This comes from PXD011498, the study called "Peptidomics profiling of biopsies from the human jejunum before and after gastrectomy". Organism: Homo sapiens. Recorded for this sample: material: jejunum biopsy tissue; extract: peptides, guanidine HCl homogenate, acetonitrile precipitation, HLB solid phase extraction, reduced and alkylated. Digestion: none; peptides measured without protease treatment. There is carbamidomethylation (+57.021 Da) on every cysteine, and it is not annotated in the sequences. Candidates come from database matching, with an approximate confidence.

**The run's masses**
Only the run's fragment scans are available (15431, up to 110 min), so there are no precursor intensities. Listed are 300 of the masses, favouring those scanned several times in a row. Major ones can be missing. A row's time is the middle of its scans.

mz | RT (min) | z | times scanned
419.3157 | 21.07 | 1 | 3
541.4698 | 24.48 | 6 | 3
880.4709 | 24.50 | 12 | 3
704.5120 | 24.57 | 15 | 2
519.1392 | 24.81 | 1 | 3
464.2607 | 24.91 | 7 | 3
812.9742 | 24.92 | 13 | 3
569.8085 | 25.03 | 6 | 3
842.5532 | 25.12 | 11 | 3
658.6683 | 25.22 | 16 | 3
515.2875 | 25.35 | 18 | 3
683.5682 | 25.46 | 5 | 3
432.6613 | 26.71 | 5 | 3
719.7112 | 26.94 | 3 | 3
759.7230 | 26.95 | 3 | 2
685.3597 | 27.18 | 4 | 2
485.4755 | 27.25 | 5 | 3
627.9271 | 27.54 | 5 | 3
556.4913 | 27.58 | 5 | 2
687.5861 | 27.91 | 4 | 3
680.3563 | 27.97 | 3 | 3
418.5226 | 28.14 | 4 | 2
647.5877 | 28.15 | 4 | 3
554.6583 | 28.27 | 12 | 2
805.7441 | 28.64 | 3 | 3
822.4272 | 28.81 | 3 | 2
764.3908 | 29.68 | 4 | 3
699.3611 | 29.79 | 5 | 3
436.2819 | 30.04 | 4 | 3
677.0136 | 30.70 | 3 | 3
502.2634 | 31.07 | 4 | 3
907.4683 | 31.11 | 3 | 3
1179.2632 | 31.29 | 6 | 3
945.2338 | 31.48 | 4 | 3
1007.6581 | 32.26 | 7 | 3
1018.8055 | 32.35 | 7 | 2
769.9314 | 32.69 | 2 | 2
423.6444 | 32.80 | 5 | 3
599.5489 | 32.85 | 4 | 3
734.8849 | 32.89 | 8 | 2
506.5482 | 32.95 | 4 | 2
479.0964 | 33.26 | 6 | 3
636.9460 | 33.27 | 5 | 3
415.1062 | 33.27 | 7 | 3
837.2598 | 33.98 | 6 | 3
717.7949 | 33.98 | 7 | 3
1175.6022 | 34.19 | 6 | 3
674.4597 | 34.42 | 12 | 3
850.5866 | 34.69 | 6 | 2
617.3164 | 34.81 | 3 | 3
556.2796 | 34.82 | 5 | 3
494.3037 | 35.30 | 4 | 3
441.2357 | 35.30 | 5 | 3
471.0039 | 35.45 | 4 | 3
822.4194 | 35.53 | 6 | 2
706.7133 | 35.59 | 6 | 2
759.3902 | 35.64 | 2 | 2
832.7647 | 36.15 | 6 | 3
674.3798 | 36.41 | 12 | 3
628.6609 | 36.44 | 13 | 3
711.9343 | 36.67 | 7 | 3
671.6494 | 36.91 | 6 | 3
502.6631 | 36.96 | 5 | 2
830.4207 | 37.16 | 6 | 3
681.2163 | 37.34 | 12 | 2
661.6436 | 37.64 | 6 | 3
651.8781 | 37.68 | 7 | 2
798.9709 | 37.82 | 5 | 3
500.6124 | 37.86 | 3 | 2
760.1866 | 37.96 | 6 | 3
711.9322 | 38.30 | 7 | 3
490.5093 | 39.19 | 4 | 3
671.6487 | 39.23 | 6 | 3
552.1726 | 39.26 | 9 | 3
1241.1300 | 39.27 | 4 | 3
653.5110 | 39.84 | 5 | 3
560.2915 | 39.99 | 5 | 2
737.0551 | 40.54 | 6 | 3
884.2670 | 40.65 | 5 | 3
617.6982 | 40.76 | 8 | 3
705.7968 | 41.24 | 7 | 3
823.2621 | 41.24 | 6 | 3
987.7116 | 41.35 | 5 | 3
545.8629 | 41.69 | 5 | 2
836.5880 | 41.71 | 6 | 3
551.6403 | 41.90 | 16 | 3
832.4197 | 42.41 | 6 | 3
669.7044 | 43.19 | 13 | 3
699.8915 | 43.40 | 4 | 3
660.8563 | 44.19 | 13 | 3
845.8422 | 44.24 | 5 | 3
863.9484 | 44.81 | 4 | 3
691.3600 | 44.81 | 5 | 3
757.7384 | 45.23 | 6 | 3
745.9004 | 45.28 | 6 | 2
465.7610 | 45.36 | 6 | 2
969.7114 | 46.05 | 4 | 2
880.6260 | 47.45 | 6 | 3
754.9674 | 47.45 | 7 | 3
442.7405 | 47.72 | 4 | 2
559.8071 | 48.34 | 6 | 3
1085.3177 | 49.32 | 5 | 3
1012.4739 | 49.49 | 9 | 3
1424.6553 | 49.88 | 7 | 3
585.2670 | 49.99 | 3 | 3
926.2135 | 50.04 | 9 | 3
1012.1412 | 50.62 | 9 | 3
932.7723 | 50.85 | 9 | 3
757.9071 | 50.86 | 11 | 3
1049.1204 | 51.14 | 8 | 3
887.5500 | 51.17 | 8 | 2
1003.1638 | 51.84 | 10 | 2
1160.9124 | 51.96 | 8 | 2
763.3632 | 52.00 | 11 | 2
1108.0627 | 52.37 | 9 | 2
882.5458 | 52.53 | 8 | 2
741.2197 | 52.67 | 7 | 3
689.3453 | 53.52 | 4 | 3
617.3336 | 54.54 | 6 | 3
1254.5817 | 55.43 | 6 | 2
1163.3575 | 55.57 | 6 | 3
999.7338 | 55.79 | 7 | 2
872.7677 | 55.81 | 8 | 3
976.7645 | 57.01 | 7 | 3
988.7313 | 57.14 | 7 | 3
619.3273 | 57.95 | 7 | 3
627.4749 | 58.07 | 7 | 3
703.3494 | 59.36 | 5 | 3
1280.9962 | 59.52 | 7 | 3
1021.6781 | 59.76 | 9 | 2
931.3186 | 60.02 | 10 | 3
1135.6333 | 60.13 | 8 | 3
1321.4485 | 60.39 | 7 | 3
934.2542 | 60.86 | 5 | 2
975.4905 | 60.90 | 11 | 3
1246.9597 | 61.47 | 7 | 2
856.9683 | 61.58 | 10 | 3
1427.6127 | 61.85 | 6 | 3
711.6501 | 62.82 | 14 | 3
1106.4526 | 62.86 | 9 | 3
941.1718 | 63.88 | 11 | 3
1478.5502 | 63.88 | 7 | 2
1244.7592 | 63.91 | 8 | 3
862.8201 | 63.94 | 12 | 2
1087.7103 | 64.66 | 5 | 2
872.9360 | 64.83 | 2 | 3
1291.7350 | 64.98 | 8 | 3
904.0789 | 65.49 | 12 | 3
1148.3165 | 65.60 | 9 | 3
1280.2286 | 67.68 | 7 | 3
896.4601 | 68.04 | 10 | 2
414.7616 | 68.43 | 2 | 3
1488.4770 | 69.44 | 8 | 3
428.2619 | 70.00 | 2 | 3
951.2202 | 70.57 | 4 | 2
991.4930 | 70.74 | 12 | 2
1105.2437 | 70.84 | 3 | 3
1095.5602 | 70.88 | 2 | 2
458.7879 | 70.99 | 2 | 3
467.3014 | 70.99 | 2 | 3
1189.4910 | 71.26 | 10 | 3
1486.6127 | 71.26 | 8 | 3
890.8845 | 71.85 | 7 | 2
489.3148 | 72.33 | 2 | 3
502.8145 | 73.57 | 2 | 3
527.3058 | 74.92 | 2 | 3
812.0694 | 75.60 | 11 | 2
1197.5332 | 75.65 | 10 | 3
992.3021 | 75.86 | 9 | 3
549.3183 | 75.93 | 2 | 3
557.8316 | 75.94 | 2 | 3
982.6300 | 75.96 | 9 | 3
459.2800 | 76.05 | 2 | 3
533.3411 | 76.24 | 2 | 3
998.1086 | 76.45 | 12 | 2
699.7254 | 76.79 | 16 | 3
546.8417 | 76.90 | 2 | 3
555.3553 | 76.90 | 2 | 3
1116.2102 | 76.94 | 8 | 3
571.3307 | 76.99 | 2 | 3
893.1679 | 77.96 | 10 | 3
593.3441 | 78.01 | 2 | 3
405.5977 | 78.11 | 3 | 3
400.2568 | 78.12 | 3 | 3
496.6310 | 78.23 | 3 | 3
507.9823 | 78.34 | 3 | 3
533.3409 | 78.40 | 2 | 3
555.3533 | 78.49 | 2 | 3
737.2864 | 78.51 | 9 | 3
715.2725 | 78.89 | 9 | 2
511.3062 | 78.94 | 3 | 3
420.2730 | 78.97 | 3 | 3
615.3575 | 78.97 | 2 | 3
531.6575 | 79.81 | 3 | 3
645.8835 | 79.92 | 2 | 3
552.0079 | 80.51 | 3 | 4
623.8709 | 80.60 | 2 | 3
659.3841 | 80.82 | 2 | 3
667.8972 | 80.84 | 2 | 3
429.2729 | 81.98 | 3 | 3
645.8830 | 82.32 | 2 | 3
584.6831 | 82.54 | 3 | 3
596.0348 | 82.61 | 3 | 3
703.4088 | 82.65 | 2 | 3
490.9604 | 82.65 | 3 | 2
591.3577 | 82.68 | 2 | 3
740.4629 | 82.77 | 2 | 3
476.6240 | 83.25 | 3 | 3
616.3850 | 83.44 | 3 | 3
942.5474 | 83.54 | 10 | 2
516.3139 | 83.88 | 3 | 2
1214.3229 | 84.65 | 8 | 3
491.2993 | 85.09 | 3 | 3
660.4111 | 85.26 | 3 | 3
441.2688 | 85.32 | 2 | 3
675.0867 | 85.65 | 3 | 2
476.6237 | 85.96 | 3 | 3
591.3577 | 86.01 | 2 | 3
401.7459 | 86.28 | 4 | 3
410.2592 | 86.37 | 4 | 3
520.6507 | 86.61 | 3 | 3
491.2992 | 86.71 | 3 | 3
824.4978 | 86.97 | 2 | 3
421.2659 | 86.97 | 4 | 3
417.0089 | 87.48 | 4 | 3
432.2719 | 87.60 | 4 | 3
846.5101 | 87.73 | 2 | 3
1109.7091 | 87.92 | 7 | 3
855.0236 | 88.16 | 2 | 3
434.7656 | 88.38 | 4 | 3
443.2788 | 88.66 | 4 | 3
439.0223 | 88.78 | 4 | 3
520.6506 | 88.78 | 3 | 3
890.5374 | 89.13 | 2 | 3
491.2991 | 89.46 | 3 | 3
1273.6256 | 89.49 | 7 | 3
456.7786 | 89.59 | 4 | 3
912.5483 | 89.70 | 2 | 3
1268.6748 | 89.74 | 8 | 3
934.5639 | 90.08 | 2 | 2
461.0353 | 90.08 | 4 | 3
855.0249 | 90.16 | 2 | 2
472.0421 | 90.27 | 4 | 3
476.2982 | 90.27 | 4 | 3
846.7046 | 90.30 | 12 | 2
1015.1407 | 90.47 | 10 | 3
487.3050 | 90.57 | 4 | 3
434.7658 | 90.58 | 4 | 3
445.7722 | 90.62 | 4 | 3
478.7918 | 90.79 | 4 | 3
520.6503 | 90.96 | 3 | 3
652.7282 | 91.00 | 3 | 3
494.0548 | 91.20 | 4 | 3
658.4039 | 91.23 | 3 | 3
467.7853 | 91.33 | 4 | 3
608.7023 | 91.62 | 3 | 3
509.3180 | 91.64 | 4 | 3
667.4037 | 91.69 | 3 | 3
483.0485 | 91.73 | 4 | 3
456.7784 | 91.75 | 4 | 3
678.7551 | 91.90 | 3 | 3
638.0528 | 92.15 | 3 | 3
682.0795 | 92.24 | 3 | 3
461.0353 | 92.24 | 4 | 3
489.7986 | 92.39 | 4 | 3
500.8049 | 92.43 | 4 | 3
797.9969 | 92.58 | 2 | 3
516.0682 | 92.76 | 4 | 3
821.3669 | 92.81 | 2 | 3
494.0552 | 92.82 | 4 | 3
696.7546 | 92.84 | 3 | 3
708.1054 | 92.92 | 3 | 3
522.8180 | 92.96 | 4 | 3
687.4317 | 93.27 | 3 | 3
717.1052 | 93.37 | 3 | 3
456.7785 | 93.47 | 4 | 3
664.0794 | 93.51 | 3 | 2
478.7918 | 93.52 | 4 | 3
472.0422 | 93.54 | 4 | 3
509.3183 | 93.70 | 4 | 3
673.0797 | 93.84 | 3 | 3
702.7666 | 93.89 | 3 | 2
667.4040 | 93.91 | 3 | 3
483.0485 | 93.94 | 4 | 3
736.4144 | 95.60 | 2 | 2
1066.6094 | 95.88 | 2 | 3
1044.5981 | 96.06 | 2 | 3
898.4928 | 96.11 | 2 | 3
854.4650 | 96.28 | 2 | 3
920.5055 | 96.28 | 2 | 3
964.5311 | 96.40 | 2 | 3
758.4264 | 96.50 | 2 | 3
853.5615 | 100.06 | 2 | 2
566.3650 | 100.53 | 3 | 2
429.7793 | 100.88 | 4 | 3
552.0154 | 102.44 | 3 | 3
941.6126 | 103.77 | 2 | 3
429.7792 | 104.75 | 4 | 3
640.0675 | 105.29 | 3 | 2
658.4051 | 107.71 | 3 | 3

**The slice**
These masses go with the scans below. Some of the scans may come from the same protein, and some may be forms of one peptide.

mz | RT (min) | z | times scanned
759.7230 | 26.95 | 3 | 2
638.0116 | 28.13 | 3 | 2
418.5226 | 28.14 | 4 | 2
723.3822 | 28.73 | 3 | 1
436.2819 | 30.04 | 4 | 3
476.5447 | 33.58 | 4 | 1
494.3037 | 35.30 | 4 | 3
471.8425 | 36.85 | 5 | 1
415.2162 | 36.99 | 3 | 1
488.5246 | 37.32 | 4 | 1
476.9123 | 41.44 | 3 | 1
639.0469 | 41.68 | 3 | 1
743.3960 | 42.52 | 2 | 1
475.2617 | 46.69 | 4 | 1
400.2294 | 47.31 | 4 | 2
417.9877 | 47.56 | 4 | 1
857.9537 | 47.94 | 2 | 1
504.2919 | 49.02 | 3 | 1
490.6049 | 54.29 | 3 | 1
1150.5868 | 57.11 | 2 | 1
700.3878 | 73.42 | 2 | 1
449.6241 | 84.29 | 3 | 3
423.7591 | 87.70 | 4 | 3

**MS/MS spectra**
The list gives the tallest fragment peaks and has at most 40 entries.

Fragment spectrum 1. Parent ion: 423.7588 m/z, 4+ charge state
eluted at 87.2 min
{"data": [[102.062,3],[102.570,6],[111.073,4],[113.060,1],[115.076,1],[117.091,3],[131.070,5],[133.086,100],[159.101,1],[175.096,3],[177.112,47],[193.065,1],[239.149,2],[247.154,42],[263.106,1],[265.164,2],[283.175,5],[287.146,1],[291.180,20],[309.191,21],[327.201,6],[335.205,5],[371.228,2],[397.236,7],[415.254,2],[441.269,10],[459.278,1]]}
Peak identities: no ion series assigned
Top hit: unknown

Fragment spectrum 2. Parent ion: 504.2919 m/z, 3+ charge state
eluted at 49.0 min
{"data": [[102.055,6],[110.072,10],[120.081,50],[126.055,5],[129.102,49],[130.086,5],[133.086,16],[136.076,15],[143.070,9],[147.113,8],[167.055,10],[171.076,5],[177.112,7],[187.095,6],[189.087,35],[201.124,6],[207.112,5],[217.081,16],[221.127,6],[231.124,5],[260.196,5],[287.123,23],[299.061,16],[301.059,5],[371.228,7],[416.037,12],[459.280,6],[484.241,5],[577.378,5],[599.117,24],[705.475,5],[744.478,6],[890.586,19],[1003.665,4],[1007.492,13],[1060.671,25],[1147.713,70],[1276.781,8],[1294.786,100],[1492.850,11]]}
Peak identities: 120.081 = Imm-F, 129.102 = y1-H2O, 130.086 = y1-NH3, 147.113 = y1, 189.087 = a2, 217.081 = b2, 260.196 = y2, 577.378 = y5, 705.475 = y6, 890.586 = y8, 1003.665 = y9, 1060.671 = y10, 1147.713 = y11, 1276.781 = y12-H2O, 1294.786 = y12
Top hit: DTFSGIGKKFGLLK, 99%
Protein: Adipogenesis regulatory factor (ADIRF, Q15847)

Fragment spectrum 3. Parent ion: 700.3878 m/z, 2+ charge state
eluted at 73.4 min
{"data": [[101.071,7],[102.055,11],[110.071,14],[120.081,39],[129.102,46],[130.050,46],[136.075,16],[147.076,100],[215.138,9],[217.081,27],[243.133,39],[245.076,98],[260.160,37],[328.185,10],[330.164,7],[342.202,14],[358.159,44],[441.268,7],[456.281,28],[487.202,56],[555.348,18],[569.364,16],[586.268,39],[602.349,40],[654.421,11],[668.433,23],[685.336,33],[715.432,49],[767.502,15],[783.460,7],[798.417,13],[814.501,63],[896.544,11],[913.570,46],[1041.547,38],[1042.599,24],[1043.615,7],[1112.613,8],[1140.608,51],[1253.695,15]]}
Peak identities: 101.071 = Imm-Q, 102.055 = Imm-E, 130.050 = y1-NH3, 147.076 = y1, 217.081 = a2, 243.133 = y2-NH3, 245.076 = b2, 260.160 = y2, 328.185 = int(EVV), 330.164 = a3, 342.202 = y3-NH3, 358.159 = b3, 441.268 = int(LEVV), 456.281 = int(VLKD), 487.202 = b4, 586.268 = b5, 602.349 = y5, 685.336 = b6, 715.432 = y6, 798.417 = b7, 814.501 = y7, 896.544 = y8-NH3, 913.570 = y8, 1041.547 = b9, 1112.613 = a10, 1140.608 = b10, 1253.695 = b11
Top hit: DELEVVLKDVLQ, 99%
Protein: Neprilysin (MME, P08473)

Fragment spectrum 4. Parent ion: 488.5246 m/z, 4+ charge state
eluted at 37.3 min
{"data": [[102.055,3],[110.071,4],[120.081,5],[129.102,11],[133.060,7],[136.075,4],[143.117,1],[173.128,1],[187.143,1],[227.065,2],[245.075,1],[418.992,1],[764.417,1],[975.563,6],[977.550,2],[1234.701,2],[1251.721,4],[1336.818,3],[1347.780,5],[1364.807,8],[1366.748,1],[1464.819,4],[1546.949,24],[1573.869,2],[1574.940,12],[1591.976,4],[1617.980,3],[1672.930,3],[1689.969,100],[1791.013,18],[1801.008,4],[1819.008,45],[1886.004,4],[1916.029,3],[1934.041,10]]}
Peak identities: 102.055 = Imm-E, 133.060 = y1, 143.117 = a2, 245.075 = y2-NH3, 1234.701 = b10-NH3, 1251.721 = b10, 1336.818 = a11, 1347.780 = b11-NH3, 1364.807 = b11, 1546.949 = a13, 1574.940 = b13, 1672.930 = b14-NH3, 1689.969 = b14, 1791.013 = a15, 1801.008 = b15-H2O, 1819.008 = b15
Top hit: VARLIRQEERLPIDEN, 90%
Protein: Neprilysin (MME, P08473)

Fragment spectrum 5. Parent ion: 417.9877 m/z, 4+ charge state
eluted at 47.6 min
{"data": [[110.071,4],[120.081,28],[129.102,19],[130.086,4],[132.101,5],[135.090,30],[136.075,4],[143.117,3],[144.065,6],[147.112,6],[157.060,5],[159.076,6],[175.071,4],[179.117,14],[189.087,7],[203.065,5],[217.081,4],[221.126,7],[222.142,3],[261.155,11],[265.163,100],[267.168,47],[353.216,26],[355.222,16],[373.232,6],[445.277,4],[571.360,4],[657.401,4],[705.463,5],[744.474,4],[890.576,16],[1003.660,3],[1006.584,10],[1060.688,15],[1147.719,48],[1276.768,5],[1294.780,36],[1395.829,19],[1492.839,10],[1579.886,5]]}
Against scan 2, this peptide measures about 158.07 Da heavier. Shared peaks include that scan's y1, y6, y8, y9, y10, y11 and y12.
Peak identities: 120.081 = Imm-F, 129.102 = y1-H2O, 130.086 = y1-NH3, 147.112 = y1, 159.076 = b2, 705.463 = y6, 890.576 = y8, 1003.660 = y9, 1060.688 = y10, 1147.719 = y11, 1276.768 = y12-H2O, 1294.780 = y12, 1395.829 = y13, 1492.839 = y14-H2O, 1579.886 = y15-H2O
Top hit: ASDTFSGIGKKFGLLK, 99%
Protein: Adipogenesis regulatory factor (ADIRF, Q15847)

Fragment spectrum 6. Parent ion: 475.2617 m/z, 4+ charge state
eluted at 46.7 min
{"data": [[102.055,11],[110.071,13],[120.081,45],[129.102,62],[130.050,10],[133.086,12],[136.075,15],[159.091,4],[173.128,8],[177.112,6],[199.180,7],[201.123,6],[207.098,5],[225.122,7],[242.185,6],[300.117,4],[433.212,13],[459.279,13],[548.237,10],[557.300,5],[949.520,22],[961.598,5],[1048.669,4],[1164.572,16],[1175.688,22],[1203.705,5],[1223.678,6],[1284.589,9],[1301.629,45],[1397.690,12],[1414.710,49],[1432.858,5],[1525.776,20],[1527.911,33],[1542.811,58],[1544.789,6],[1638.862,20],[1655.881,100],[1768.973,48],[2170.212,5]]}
Peak identities: 102.055 = a1, 110.071 = Imm-H, 120.081 = Imm-F, 130.050 = b1, 225.122 = b2-H2O, 242.185 = int(LK), 433.212 = y4, 548.237 = y5, 961.598 = b8, 1164.572 = y10, 1203.705 = b10, 1284.589 = y11-NH3, 1301.629 = y11, 1397.690 = y12-NH3, 1414.710 = y12, 1525.776 = y13-NH3, 1542.811 = y13, 1638.862 = y14-NH3, 1655.881 = y14, 1768.973 = y15
Top hit: [Acetyl]-SILKIHAREIFDSRGN, 99%
Protein: Alpha-enolase (ENO1, P06733)

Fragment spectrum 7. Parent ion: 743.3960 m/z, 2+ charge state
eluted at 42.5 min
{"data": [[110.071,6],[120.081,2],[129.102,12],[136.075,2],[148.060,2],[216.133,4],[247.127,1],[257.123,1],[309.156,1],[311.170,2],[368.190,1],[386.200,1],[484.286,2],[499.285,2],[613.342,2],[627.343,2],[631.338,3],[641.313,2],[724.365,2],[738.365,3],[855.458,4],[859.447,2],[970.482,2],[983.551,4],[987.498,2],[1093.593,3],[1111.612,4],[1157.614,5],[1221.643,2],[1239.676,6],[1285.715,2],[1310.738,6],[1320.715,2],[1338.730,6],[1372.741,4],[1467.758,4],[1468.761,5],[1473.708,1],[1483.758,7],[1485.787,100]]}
Peak identities: 148.060 = y1, 247.127 = y2, 311.170 = b3-H2O, 368.190 = b4-H2O, 386.200 = b4, 484.286 = int(KQQV), 499.285 = b5, 627.343 = b6, 631.338 = y5, 724.365 = b7-H2O, 855.458 = b8, 859.447 = y7, 970.482 = y8-NH3, 983.551 = b9, 987.498 = y8, 1093.593 = b10-H2O, 1111.612 = b10, 1157.614 = y10, 1221.643 = b11-H2O, 1239.676 = b11, 1285.715 = y11, 1310.738 = a12, 1320.715 = b12-H2O, 1338.730 = b12, 1372.741 = y12, 1485.787 = precursor
Top hit: [Acetyl]-ASKGLQDLKQQVE, 99%
Protein: Adipogenesis regulatory factor (ADIRF, Q15847)

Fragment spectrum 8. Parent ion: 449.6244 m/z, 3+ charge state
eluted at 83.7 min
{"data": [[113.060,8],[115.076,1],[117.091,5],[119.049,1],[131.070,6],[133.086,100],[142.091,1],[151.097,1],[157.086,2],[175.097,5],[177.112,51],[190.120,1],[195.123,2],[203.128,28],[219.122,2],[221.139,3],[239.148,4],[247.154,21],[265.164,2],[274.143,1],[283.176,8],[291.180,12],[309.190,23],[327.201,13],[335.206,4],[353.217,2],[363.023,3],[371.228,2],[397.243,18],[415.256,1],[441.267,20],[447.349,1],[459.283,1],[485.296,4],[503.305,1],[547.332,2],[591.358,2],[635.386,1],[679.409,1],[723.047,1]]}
Peak identities: no ion series assigned
Top hit: no confident match

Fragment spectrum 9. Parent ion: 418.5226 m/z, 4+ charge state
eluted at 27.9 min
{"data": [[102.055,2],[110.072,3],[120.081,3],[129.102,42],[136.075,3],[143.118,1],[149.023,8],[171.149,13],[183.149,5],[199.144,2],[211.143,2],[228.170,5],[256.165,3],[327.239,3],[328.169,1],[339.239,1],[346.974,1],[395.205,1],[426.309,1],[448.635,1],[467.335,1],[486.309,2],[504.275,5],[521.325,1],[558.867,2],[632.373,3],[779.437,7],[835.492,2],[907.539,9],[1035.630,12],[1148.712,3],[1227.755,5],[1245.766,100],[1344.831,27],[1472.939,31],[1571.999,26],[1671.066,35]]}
Peak identities: 102.055 = Imm-E, 120.081 = Imm-F, 171.149 = a2, 183.149 = int(PL-CO), 199.144 = b2, 211.143 = int(PL), 228.170 = int(VK), 327.239 = b3, 339.239 = int(PLK), 426.309 = b4, 467.335 = int(PLKK), 504.275 = y4, 632.373 = y5, 779.437 = y6, 907.539 = y7, 1035.630 = y8, 1148.712 = y9, 1227.755 = y10-H2O, 1245.766 = y10, 1344.831 = y11, 1472.939 = y12, 1571.999 = y13, 1671.066 = precursor
Top hit: VVKVPLKKFKSIRE, 99%
Protein: Gastricsin (PGC, P20142)

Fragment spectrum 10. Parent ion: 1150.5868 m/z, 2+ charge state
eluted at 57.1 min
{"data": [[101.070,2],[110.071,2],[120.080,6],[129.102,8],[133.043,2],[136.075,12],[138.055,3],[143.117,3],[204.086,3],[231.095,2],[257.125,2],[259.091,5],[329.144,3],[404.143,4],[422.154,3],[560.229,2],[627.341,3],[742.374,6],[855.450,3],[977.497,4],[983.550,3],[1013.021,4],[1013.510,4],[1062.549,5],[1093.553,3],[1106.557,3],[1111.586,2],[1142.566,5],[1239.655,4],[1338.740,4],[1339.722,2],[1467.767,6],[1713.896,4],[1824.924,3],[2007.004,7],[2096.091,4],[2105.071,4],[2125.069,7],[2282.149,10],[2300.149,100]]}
Relative to scan 7, this peptide measures about 814.38 Da heavier. The peaks in common include that scan's b6, b8, b9, b11 and b12.
Peak identities: 101.070 = Imm-Q, 627.341 = b6, 742.374 = b7, 855.450 = b8, 977.497 = b18++, 983.550 = b9, 1013.021 = b19++, 1062.549 = b20++, 1239.655 = b11, 1338.740 = b12, 1467.767 = b13, 1824.924 = b17, 2007.004 = b19-H2O
Top hit: [Acetyl]-ASKGLQDLKQQVEGTAQEAVSA, 99%
Protein: Adipogenesis regulatory factor (ADIRF, Q15847)

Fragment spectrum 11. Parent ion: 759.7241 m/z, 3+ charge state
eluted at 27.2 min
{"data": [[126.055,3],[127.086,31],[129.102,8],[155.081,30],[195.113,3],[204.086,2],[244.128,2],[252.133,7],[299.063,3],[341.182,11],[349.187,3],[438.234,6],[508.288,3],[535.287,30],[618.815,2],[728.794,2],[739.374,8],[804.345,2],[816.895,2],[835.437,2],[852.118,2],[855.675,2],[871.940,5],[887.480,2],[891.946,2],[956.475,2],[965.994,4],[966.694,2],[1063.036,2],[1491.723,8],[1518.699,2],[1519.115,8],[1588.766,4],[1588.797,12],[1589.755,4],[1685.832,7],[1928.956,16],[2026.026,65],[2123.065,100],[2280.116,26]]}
Peak identities: 127.086 = a2, 155.081 = b2, 195.113 = int(PP), 244.128 = y2, 252.133 = b3, 341.182 = y3, 349.187 = b4, 438.234 = y4, 508.288 = int(PPQGK), 535.287 = y5, 618.815 = y12++, 871.940 = b18++, 956.475 = y19-NH3++, 1588.797 = b17-NH3, 1928.956 = y19, 2026.026 = y20, 2123.065 = y21
Top hit: GPPPPQGKPQGPPQQGGHPPPPQ, 90%
Protein: Salivary acidic proline-rich phosphoprotein 1/2 (PRH1, P02810)

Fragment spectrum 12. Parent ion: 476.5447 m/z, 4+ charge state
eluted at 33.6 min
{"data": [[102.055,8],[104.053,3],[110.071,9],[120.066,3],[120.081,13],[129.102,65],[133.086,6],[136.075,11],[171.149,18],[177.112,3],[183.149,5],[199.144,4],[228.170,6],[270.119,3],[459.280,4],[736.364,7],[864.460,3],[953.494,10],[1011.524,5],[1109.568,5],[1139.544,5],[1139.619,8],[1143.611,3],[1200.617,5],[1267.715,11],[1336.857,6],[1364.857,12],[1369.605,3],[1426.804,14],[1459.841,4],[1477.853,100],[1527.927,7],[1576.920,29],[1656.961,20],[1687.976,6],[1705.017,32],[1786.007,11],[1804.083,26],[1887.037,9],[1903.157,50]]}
Relative to scan 9, this peptide measures about 232.09 Da heavier. The peaks in common include scan 9's b2. Moved by the same mass: that scan's y4 to 736.364 (y6 here), y5 to 864.460 (y7 here), y6 to 1011.524 (y8 here), y7 to 1139.619 (y9 here), y8 to 1267.715 (y10 here).
Peak identities: 102.055 = Imm-E, 104.053 = Imm-M, 120.081 = Imm-F, 171.149 = a2, 199.144 = b2, 228.170 = int(VK), 736.364 = y6, 864.460 = y7, 1011.524 = y8, 1139.619 = y9, 1267.715 = y10, 1459.841 = y12-H2O, 1477.853 = y12, 1576.920 = y13, 1687.976 = y14-NH3, 1705.017 = y14, 1804.083 = y15, 1903.157 = precursor
Top hit: VVKVPLKKFKSIRETM, 99%
Protein: Gastricsin (PGC, P20142)

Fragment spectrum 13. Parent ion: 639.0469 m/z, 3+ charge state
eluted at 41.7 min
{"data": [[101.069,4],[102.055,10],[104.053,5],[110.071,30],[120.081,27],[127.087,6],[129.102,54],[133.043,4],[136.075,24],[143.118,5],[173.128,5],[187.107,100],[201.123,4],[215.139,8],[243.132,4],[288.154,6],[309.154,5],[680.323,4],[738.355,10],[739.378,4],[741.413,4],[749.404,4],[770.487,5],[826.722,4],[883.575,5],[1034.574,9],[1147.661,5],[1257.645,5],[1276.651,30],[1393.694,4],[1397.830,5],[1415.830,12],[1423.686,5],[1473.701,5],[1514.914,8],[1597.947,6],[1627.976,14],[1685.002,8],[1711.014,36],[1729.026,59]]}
Peak identities: 102.055 = Imm-E, 120.081 = Imm-F, 173.128 = int(LS-CO), 187.107 = y2, 201.123 = int(LS), 215.139 = int(LT), 288.154 = y3, 770.487 = b7, 883.575 = b8, 1397.830 = b13-H2O, 1415.830 = b13, 1514.914 = b14, 1627.976 = b15, 1711.014 = b16-H2O, 1729.026 = b16
Top hit: FPGKKLVLSSEKTVLTPA, 90%
Protein: Complement C3 (C3, P01024)

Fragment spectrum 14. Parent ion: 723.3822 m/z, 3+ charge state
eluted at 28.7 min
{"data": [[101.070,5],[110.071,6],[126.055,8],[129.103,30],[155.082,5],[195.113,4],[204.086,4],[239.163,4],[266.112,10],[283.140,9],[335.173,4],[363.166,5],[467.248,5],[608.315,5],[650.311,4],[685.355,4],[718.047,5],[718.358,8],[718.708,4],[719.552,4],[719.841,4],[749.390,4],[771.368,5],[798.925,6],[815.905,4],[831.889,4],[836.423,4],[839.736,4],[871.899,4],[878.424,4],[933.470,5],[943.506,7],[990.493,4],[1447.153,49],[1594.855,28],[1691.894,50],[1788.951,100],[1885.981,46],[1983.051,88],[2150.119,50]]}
Peak identities: 101.070 = a1, 155.082 = int(GP), 195.113 = int(PP), 266.112 = b3-NH3, 283.140 = b3, 363.166 = b4-NH3, 467.248 = y9++, 608.315 = y12++, 749.390 = y15++, 836.423 = y8, 943.506 = y19++, 990.493 = y10, 1594.855 = y16, 1691.894 = y17, 1788.951 = y18, 1885.981 = y19, 1983.051 = y20
Top hit: QGPPPPPPGKPQGPPPQGGRPQ, 90%
Protein: Salivary acidic proline-rich phosphoprotein 1/2 (PRH1, P02810)

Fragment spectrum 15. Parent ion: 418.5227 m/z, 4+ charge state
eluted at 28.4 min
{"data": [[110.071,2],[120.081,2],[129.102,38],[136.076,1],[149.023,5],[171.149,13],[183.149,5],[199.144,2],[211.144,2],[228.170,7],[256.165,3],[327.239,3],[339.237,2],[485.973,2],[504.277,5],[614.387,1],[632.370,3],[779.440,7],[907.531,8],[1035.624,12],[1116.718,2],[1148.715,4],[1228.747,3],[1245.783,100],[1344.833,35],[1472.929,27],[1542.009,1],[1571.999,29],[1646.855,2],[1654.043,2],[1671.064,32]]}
The same precursor as scan 9. The peaks in common include scan 9's y5, y6, y7, y8, y9, y11, y12 and y13.
Peak identities: 120.081 = Imm-F, 171.149 = a2, 183.149 = int(PL-CO), 199.144 = b2, 211.144 = int(PL), 228.170 = int(VK), 327.239 = b3, 339.237 = int(PLK), 504.277 = y4, 614.387 = y10-H2O++, 632.370 = y5, 779.440 = y6, 907.531 = y7, 1035.624 = y8, 1148.715 = y9, 1228.747 = y10-NH3, 1344.833 = y11, 1472.929 = y12, 1571.999 = y13, 1671.064 = precursor
Top hit: VVKVPLKKFKSIRE, 99%
Protein: Gastricsin (PGC, P20142)

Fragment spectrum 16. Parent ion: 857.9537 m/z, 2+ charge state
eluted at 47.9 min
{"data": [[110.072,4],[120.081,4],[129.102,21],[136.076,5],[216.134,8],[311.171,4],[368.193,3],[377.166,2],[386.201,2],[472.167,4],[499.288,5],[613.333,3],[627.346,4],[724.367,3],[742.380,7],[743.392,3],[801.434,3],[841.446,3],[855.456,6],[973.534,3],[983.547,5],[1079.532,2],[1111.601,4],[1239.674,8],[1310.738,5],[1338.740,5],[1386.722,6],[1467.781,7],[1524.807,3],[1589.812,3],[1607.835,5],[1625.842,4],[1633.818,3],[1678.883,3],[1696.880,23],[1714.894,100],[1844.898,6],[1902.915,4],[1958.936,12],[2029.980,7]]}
Compared with scan 7, the neutral mass is about 229.12 Da heavier. The peaks in common include that scan's b4, b5, b6, b8, b9, b10, b11 and b12. Shifted by that mass: that scan's y1 to 377.166 (y4 here), y10 to 1386.722 (y13 here).
Peak identities: 311.171 = b3-H2O, 368.193 = b4-H2O, 377.166 = y4, 386.201 = b4, 499.288 = b5, 627.346 = b6, 724.367 = b7-H2O, 742.380 = b7, 801.434 = y15++, 855.456 = b8, 973.534 = y9, 983.547 = b9, 1111.601 = b10, 1239.674 = b11, 1310.738 = a12, 1338.740 = b12, 1386.722 = y13, 1467.781 = b13, 1524.807 = b14, 1607.835 = b15-H2O, 1625.842 = b15, 1714.894 = precursor
Top hit: [Acetyl]-ASKGLQDLKQQVEGTA, 99%
Protein: Adipogenesis regulatory factor (ADIRF, Q15847)

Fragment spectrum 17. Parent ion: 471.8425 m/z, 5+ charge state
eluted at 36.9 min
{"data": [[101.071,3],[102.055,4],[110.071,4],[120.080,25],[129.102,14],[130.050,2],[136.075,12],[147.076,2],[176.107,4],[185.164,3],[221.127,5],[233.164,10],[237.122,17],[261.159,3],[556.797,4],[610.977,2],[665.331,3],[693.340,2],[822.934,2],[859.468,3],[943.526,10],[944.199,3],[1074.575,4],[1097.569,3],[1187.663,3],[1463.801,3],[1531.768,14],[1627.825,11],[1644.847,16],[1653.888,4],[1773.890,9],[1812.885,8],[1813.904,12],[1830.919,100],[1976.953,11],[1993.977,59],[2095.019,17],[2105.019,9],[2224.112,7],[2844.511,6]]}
Peak identities: 101.071 = Imm-Q, 102.055 = Imm-E, 120.080 = Imm-F, 130.050 = y1-NH3, 136.075 = Imm-Y, 147.076 = y1, 233.164 = a2, 261.159 = b2, 610.977 = y15+++, 665.331 = y16+++, 822.934 = y13++, 859.468 = y7, 1531.768 = y12, 1627.825 = y13-NH3, 1644.847 = y13, 1773.890 = y14, 1812.885 = y15-H2O, 1813.904 = y15-NH3, 1830.919 = y15, 1976.953 = y16-NH3, 1993.977 = y16, 2095.019 = y17, 2224.112 = y18-H2O
Top hit: IFTYGELQRMQEKERNKGQ, 90%
Protein: Promotilin (MLN, P12872)

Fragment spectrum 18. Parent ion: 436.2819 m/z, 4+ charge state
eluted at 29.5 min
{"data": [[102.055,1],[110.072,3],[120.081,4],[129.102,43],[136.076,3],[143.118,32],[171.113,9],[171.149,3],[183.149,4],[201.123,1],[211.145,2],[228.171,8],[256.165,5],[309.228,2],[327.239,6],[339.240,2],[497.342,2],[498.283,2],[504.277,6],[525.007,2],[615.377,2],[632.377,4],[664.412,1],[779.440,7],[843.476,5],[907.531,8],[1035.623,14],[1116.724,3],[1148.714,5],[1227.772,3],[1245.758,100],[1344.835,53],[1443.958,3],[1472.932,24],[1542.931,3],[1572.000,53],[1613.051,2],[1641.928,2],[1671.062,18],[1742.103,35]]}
Relative to scan 15, this peptide measures about 71.04 Da heavier. Recurring here: that scan's y5, y6, y7, y8, y9, y11, y12 and y13.
Peak identities: 102.055 = Imm-E, 120.081 = Imm-F, 143.118 = a2, 171.113 = b2, 183.149 = int(PL-CO), 201.123 = int(SI), 211.145 = int(PL), 228.171 = int(VK), 327.239 = int(VVK), 339.240 = int(PLK), 497.342 = b5, 504.277 = y4, 632.377 = y5, 664.412 = y11-NH3++, 779.440 = y6, 907.531 = y7, 1035.623 = y8, 1148.714 = y9, 1245.758 = y10, 1344.835 = y11, 1472.932 = y12, 1572.000 = y13, 1671.062 = y14, 1742.103 = precursor
Top hit: AVVKVPLKKFKSIRE, 99%
Protein: Gastricsin (PGC, P20142)

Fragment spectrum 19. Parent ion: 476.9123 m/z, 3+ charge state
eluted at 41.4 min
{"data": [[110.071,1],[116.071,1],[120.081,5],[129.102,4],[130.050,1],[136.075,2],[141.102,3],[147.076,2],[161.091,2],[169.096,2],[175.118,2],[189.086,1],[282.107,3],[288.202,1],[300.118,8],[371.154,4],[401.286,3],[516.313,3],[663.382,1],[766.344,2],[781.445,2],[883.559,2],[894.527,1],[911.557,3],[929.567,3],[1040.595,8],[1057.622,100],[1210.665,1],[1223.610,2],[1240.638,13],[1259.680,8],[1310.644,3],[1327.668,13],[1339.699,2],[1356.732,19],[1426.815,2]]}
Peak identities: 120.081 = Imm-F, 136.075 = Imm-Y, 161.091 = a2, 175.118 = y1, 189.086 = b2, 288.202 = y2, 401.286 = y3, 516.313 = y4, 663.382 = y5, 766.344 = b7, 1223.610 = y10-NH3, 1240.638 = y10, 1310.644 = y11-NH3, 1327.668 = y11
Top hit: TSSRYGNFDILR, 99%
Protein: Neprilysin (MME, P08473)

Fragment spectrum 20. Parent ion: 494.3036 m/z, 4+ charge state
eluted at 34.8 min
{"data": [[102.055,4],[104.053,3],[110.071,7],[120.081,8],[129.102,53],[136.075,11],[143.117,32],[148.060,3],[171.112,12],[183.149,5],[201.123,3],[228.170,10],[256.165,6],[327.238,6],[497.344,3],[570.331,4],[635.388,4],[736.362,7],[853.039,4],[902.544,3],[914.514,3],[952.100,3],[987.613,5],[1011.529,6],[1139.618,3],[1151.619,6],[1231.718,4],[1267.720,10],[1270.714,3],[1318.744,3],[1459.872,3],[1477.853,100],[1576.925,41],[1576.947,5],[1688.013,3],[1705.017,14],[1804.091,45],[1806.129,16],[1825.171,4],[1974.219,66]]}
Against scan 12, this peptide measures about 71.04 Da heavier. Shared peaks include scan 12's y6, y8, y9, y10, y12, y13, y14 and y15.
Peak identities: 102.055 = Imm-E, 104.053 = Imm-M, 120.081 = Imm-F, 143.117 = a2, 171.112 = b2, 201.123 = int(SI), 228.170 = int(VK), 327.238 = int(VVK), 497.344 = b5, 736.362 = y6, 902.544 = y15++, 1011.529 = y8, 1139.618 = y9, 1267.720 = y10, 1477.853 = y12, 1576.925 = y13, 1705.017 = y14, 1804.091 = y15
Top hit: AVVKVPLKKFKSIRETM, 99%
Protein: Gastricsin (PGC, P20142)

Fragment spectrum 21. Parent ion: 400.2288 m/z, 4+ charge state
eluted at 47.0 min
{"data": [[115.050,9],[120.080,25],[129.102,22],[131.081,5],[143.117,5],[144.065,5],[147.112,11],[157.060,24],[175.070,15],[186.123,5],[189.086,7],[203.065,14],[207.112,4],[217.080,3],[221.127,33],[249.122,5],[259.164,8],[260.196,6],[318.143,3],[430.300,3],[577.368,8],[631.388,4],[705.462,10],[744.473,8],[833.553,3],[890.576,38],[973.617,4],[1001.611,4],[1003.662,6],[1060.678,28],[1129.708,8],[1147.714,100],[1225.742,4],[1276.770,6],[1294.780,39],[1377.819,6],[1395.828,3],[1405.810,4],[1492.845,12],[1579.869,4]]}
Relative to scan 5, this peptide measures about 71.04 Da lighter. Shared peaks include that scan's y1, y6, y8, y9, y10, y11, y12 and y13.
Peak identities: 120.080 = Imm-F, 129.102 = y1-H2O, 147.112 = y1, 175.070 = a2, 186.123 = int(GK), 189.086 = int(DT-CO), 203.065 = b2, 217.080 = int(DT), 221.127 = int(TF-CO), 249.122 = int(TF), 260.196 = y2, 430.300 = y4, 577.368 = y5, 705.462 = y6, 833.553 = y7, 890.576 = y8, 1003.662 = y9, 1060.678 = y10, 1129.708 = y11-H2O, 1147.714 = y11, 1276.770 = y12-H2O, 1294.780 = y12, 1377.819 = y13-H2O, 1395.828 = y13, 1492.845 = y14-H2O
Top hit: SDTFSGIGKKFGLLK, 99%
Protein: Adipogenesis regulatory factor (ADIRF, Q15847)

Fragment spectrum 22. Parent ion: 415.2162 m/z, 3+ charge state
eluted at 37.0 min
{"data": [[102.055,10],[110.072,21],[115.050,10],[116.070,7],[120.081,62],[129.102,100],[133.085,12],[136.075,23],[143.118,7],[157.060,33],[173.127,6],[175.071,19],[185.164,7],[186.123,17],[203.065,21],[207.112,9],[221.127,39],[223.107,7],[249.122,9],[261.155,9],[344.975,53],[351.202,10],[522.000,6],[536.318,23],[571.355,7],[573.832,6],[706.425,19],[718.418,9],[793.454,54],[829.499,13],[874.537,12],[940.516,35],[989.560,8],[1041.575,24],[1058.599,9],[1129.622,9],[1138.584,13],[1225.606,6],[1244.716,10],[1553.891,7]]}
Against scan 21, this peptide measures about 354.26 Da lighter. Recurring here: that scan's b2. Shifted by that mass: that scan's y5 to 223.107 (y2 here), y6 to 351.202 (y3 here), y8 to 536.318 (y5 here), y10 to 706.425 (y7 here), y11 to 793.454 (y8 here).
Peak identities: 120.081 = Imm-F, 175.071 = a2, 203.065 = b2, 223.107 = y2, 351.202 = y3, 536.318 = y5, 706.425 = y7, 793.454 = y8, 940.516 = y9, 1041.575 = y10, 1138.584 = y11-H2O
Top hit: SDTFSGIGKKFG, 99%
Protein: Adipogenesis regulatory factor (ADIRF, Q15847)

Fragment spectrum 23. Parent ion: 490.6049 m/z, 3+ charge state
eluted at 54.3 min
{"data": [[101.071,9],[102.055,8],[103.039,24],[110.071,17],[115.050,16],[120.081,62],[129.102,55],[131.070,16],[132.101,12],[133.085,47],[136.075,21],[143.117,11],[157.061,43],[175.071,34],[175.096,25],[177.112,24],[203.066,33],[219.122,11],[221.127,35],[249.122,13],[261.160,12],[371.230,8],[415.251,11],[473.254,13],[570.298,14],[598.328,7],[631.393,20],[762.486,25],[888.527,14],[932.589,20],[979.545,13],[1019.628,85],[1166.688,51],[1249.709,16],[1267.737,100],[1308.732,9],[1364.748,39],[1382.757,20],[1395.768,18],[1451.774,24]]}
Against scan 21, this peptide measures about 128.09 Da lighter. Recurring here: scan 21's b2. Moved by the same mass: scan 21's y2 to 132.101 (y1 here), y8 to 762.486 (y7 here), y10 to 932.589 (y9 here), y11 to 1019.628 (y10 here), y12 to 1166.688 (y11 here).
Peak identities: 120.081 = Imm-F, 132.101 = y1, 175.071 = a2, 203.066 = b2, 221.127 = int(TF-CO), 249.122 = int(TF), 762.486 = y7, 932.589 = y9, 1019.628 = y10, 1166.688 = y11, 1267.737 = y12, 1364.748 = y13-H2O, 1382.757 = y13
Top hit: SDTFSGIGKKFGLL, 99%
Protein: Adipogenesis regulatory factor (ADIRF, Q15847)

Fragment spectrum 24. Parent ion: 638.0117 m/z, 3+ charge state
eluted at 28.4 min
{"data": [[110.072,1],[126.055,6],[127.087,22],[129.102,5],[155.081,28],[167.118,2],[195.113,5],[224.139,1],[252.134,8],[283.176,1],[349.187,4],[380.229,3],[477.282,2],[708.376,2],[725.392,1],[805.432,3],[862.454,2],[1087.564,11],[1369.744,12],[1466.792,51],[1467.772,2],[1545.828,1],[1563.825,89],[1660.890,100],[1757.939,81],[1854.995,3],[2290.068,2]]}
Peak identities: 127.087 = a2, 155.081 = b2, 167.118 = int(PP-CO), 195.113 = int(PP), 224.139 = a3, 252.134 = b3, 283.176 = int(PGK), 349.187 = b4, 380.229 = int(PPGK), 477.282 = int(PPPGK), 708.376 = y7, 805.432 = y8, 862.454 = y9, 1087.564 = y11, 1369.744 = y14, 1466.792 = y15, 1563.825 = y16, 1660.890 = y17, 1757.939 = y18, 1854.995 = y19
Top hit: GPPPPPPGKPQGPPPQGGRP, 99%
Protein: Salivary acidic proline-rich phosphoprotein 1/2 (PRH1, P02810)

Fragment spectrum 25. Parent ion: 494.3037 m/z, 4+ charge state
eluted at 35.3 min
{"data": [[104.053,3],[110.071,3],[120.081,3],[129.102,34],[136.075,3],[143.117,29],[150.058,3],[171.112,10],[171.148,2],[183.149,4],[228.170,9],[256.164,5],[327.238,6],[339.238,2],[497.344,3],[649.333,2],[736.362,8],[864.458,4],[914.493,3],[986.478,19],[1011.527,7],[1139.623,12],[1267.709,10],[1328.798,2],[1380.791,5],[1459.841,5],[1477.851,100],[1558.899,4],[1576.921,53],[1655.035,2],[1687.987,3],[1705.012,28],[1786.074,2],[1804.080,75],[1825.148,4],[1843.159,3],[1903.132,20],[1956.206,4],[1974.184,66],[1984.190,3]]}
The same precursor as scan 20. Recurring here: scan 20's y6, y8, y9, y10, y12, y13, y14 and y15.
Peak identities: 104.053 = Imm-M, 120.081 = Imm-F, 143.117 = a2, 150.058 = y1, 171.112 = b2, 228.170 = int(VK), 327.238 = int(VVK), 339.238 = int(PLK), 497.344 = b5, 649.333 = y5, 736.362 = y6, 864.458 = y7, 1011.527 = y8, 1139.623 = y9, 1267.709 = y10, 1380.791 = y11, 1459.841 = y12-H2O, 1477.851 = y12, 1558.899 = y13-H2O, 1576.921 = y13, 1687.987 = y14-NH3, 1705.012 = y14, 1786.074 = y15-H2O, 1804.080 = y15, 1825.148 = b16, 1903.132 = y16, 1974.184 = precursor
Top hit: AVVKVPLKKFKSIRETM, 99%
Protein: Gastricsin (PGC, P20142)

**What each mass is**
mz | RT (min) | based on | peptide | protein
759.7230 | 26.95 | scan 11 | GPPPPQGKPQGPPQQGGHPPPPQ | PRH1
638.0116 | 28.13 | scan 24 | GPPPPPPGKPQGPPPQGGRP | PRH1
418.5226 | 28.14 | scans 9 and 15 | VVKVPLKKFKSIRE | PGC
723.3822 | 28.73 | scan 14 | QGPPPPPPGKPQGPPPQGGRPQ | PRH1
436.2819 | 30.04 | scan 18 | AVVKVPLKKFKSIRE | PGC
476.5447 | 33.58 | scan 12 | VVKVPLKKFKSIRETM | PGC
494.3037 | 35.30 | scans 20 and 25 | AVVKVPLKKFKSIRETM | PGC
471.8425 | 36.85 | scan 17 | IFTYGELQRMQEKERNKGQ | MLN
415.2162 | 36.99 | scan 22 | SDTFSGIGKKFG | ADIRF
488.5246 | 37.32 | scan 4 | VARLIRQEERLPIDEN | MME
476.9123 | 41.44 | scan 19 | TSSRYGNFDILR | MME
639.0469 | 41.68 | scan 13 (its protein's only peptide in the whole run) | FPGKKLVLSSEKTVLTPA | C3 (rests on one peptide)
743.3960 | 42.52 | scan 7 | [Acetyl]-ASKGLQDLKQQVE | ADIRF
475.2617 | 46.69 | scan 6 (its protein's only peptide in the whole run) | [Acetyl]-SILKIHAREIFDSRGN | ENO1 (rests on one peptide)
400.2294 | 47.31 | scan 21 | SDTFSGIGKKFGLLK | ADIRF
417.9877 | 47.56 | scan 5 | ASDTFSGIGKKFGLLK | ADIRF
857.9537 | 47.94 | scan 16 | [Acetyl]-ASKGLQDLKQQVEGTA | ADIRF
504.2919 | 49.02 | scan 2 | DTFSGIGKKFGLLK | ADIRF
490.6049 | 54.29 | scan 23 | SDTFSGIGKKFGLL | ADIRF
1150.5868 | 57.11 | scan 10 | [Acetyl]-ASKGLQDLKQQVEGTAQEAVSA | ADIRF
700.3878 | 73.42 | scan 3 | DELEVVLKDVLQ | MME
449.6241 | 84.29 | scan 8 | unknown | -
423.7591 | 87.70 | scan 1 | unknown | -

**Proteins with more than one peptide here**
- Scans 2, 5, 7, 10, 16, 21, 22 and 23: 8 peptides of Adipogenesis regulatory factor (ADIRF, Q15847). These scans cover residues 2-23 and 61-76 of its 76 residues.
- Scans 3, 4 and 19: 3 peptides of Neprilysin (MME, P08473). These scans cover residues 100-123 and 252-267 of its 750 residues.
- Scans 9, 12, 15, 18, 20 and 25: 4 peptides of Gastricsin (PGC, P20142). These scans cover residues 17-33 of its 388 residues.
- Scans 11, 14 and 24: 3 peptides of Salivary acidic proline-rich phosphoprotein 1/2 (PRH1, P02810). These scans cover residues 83-105 and 136-157 of its 166 residues.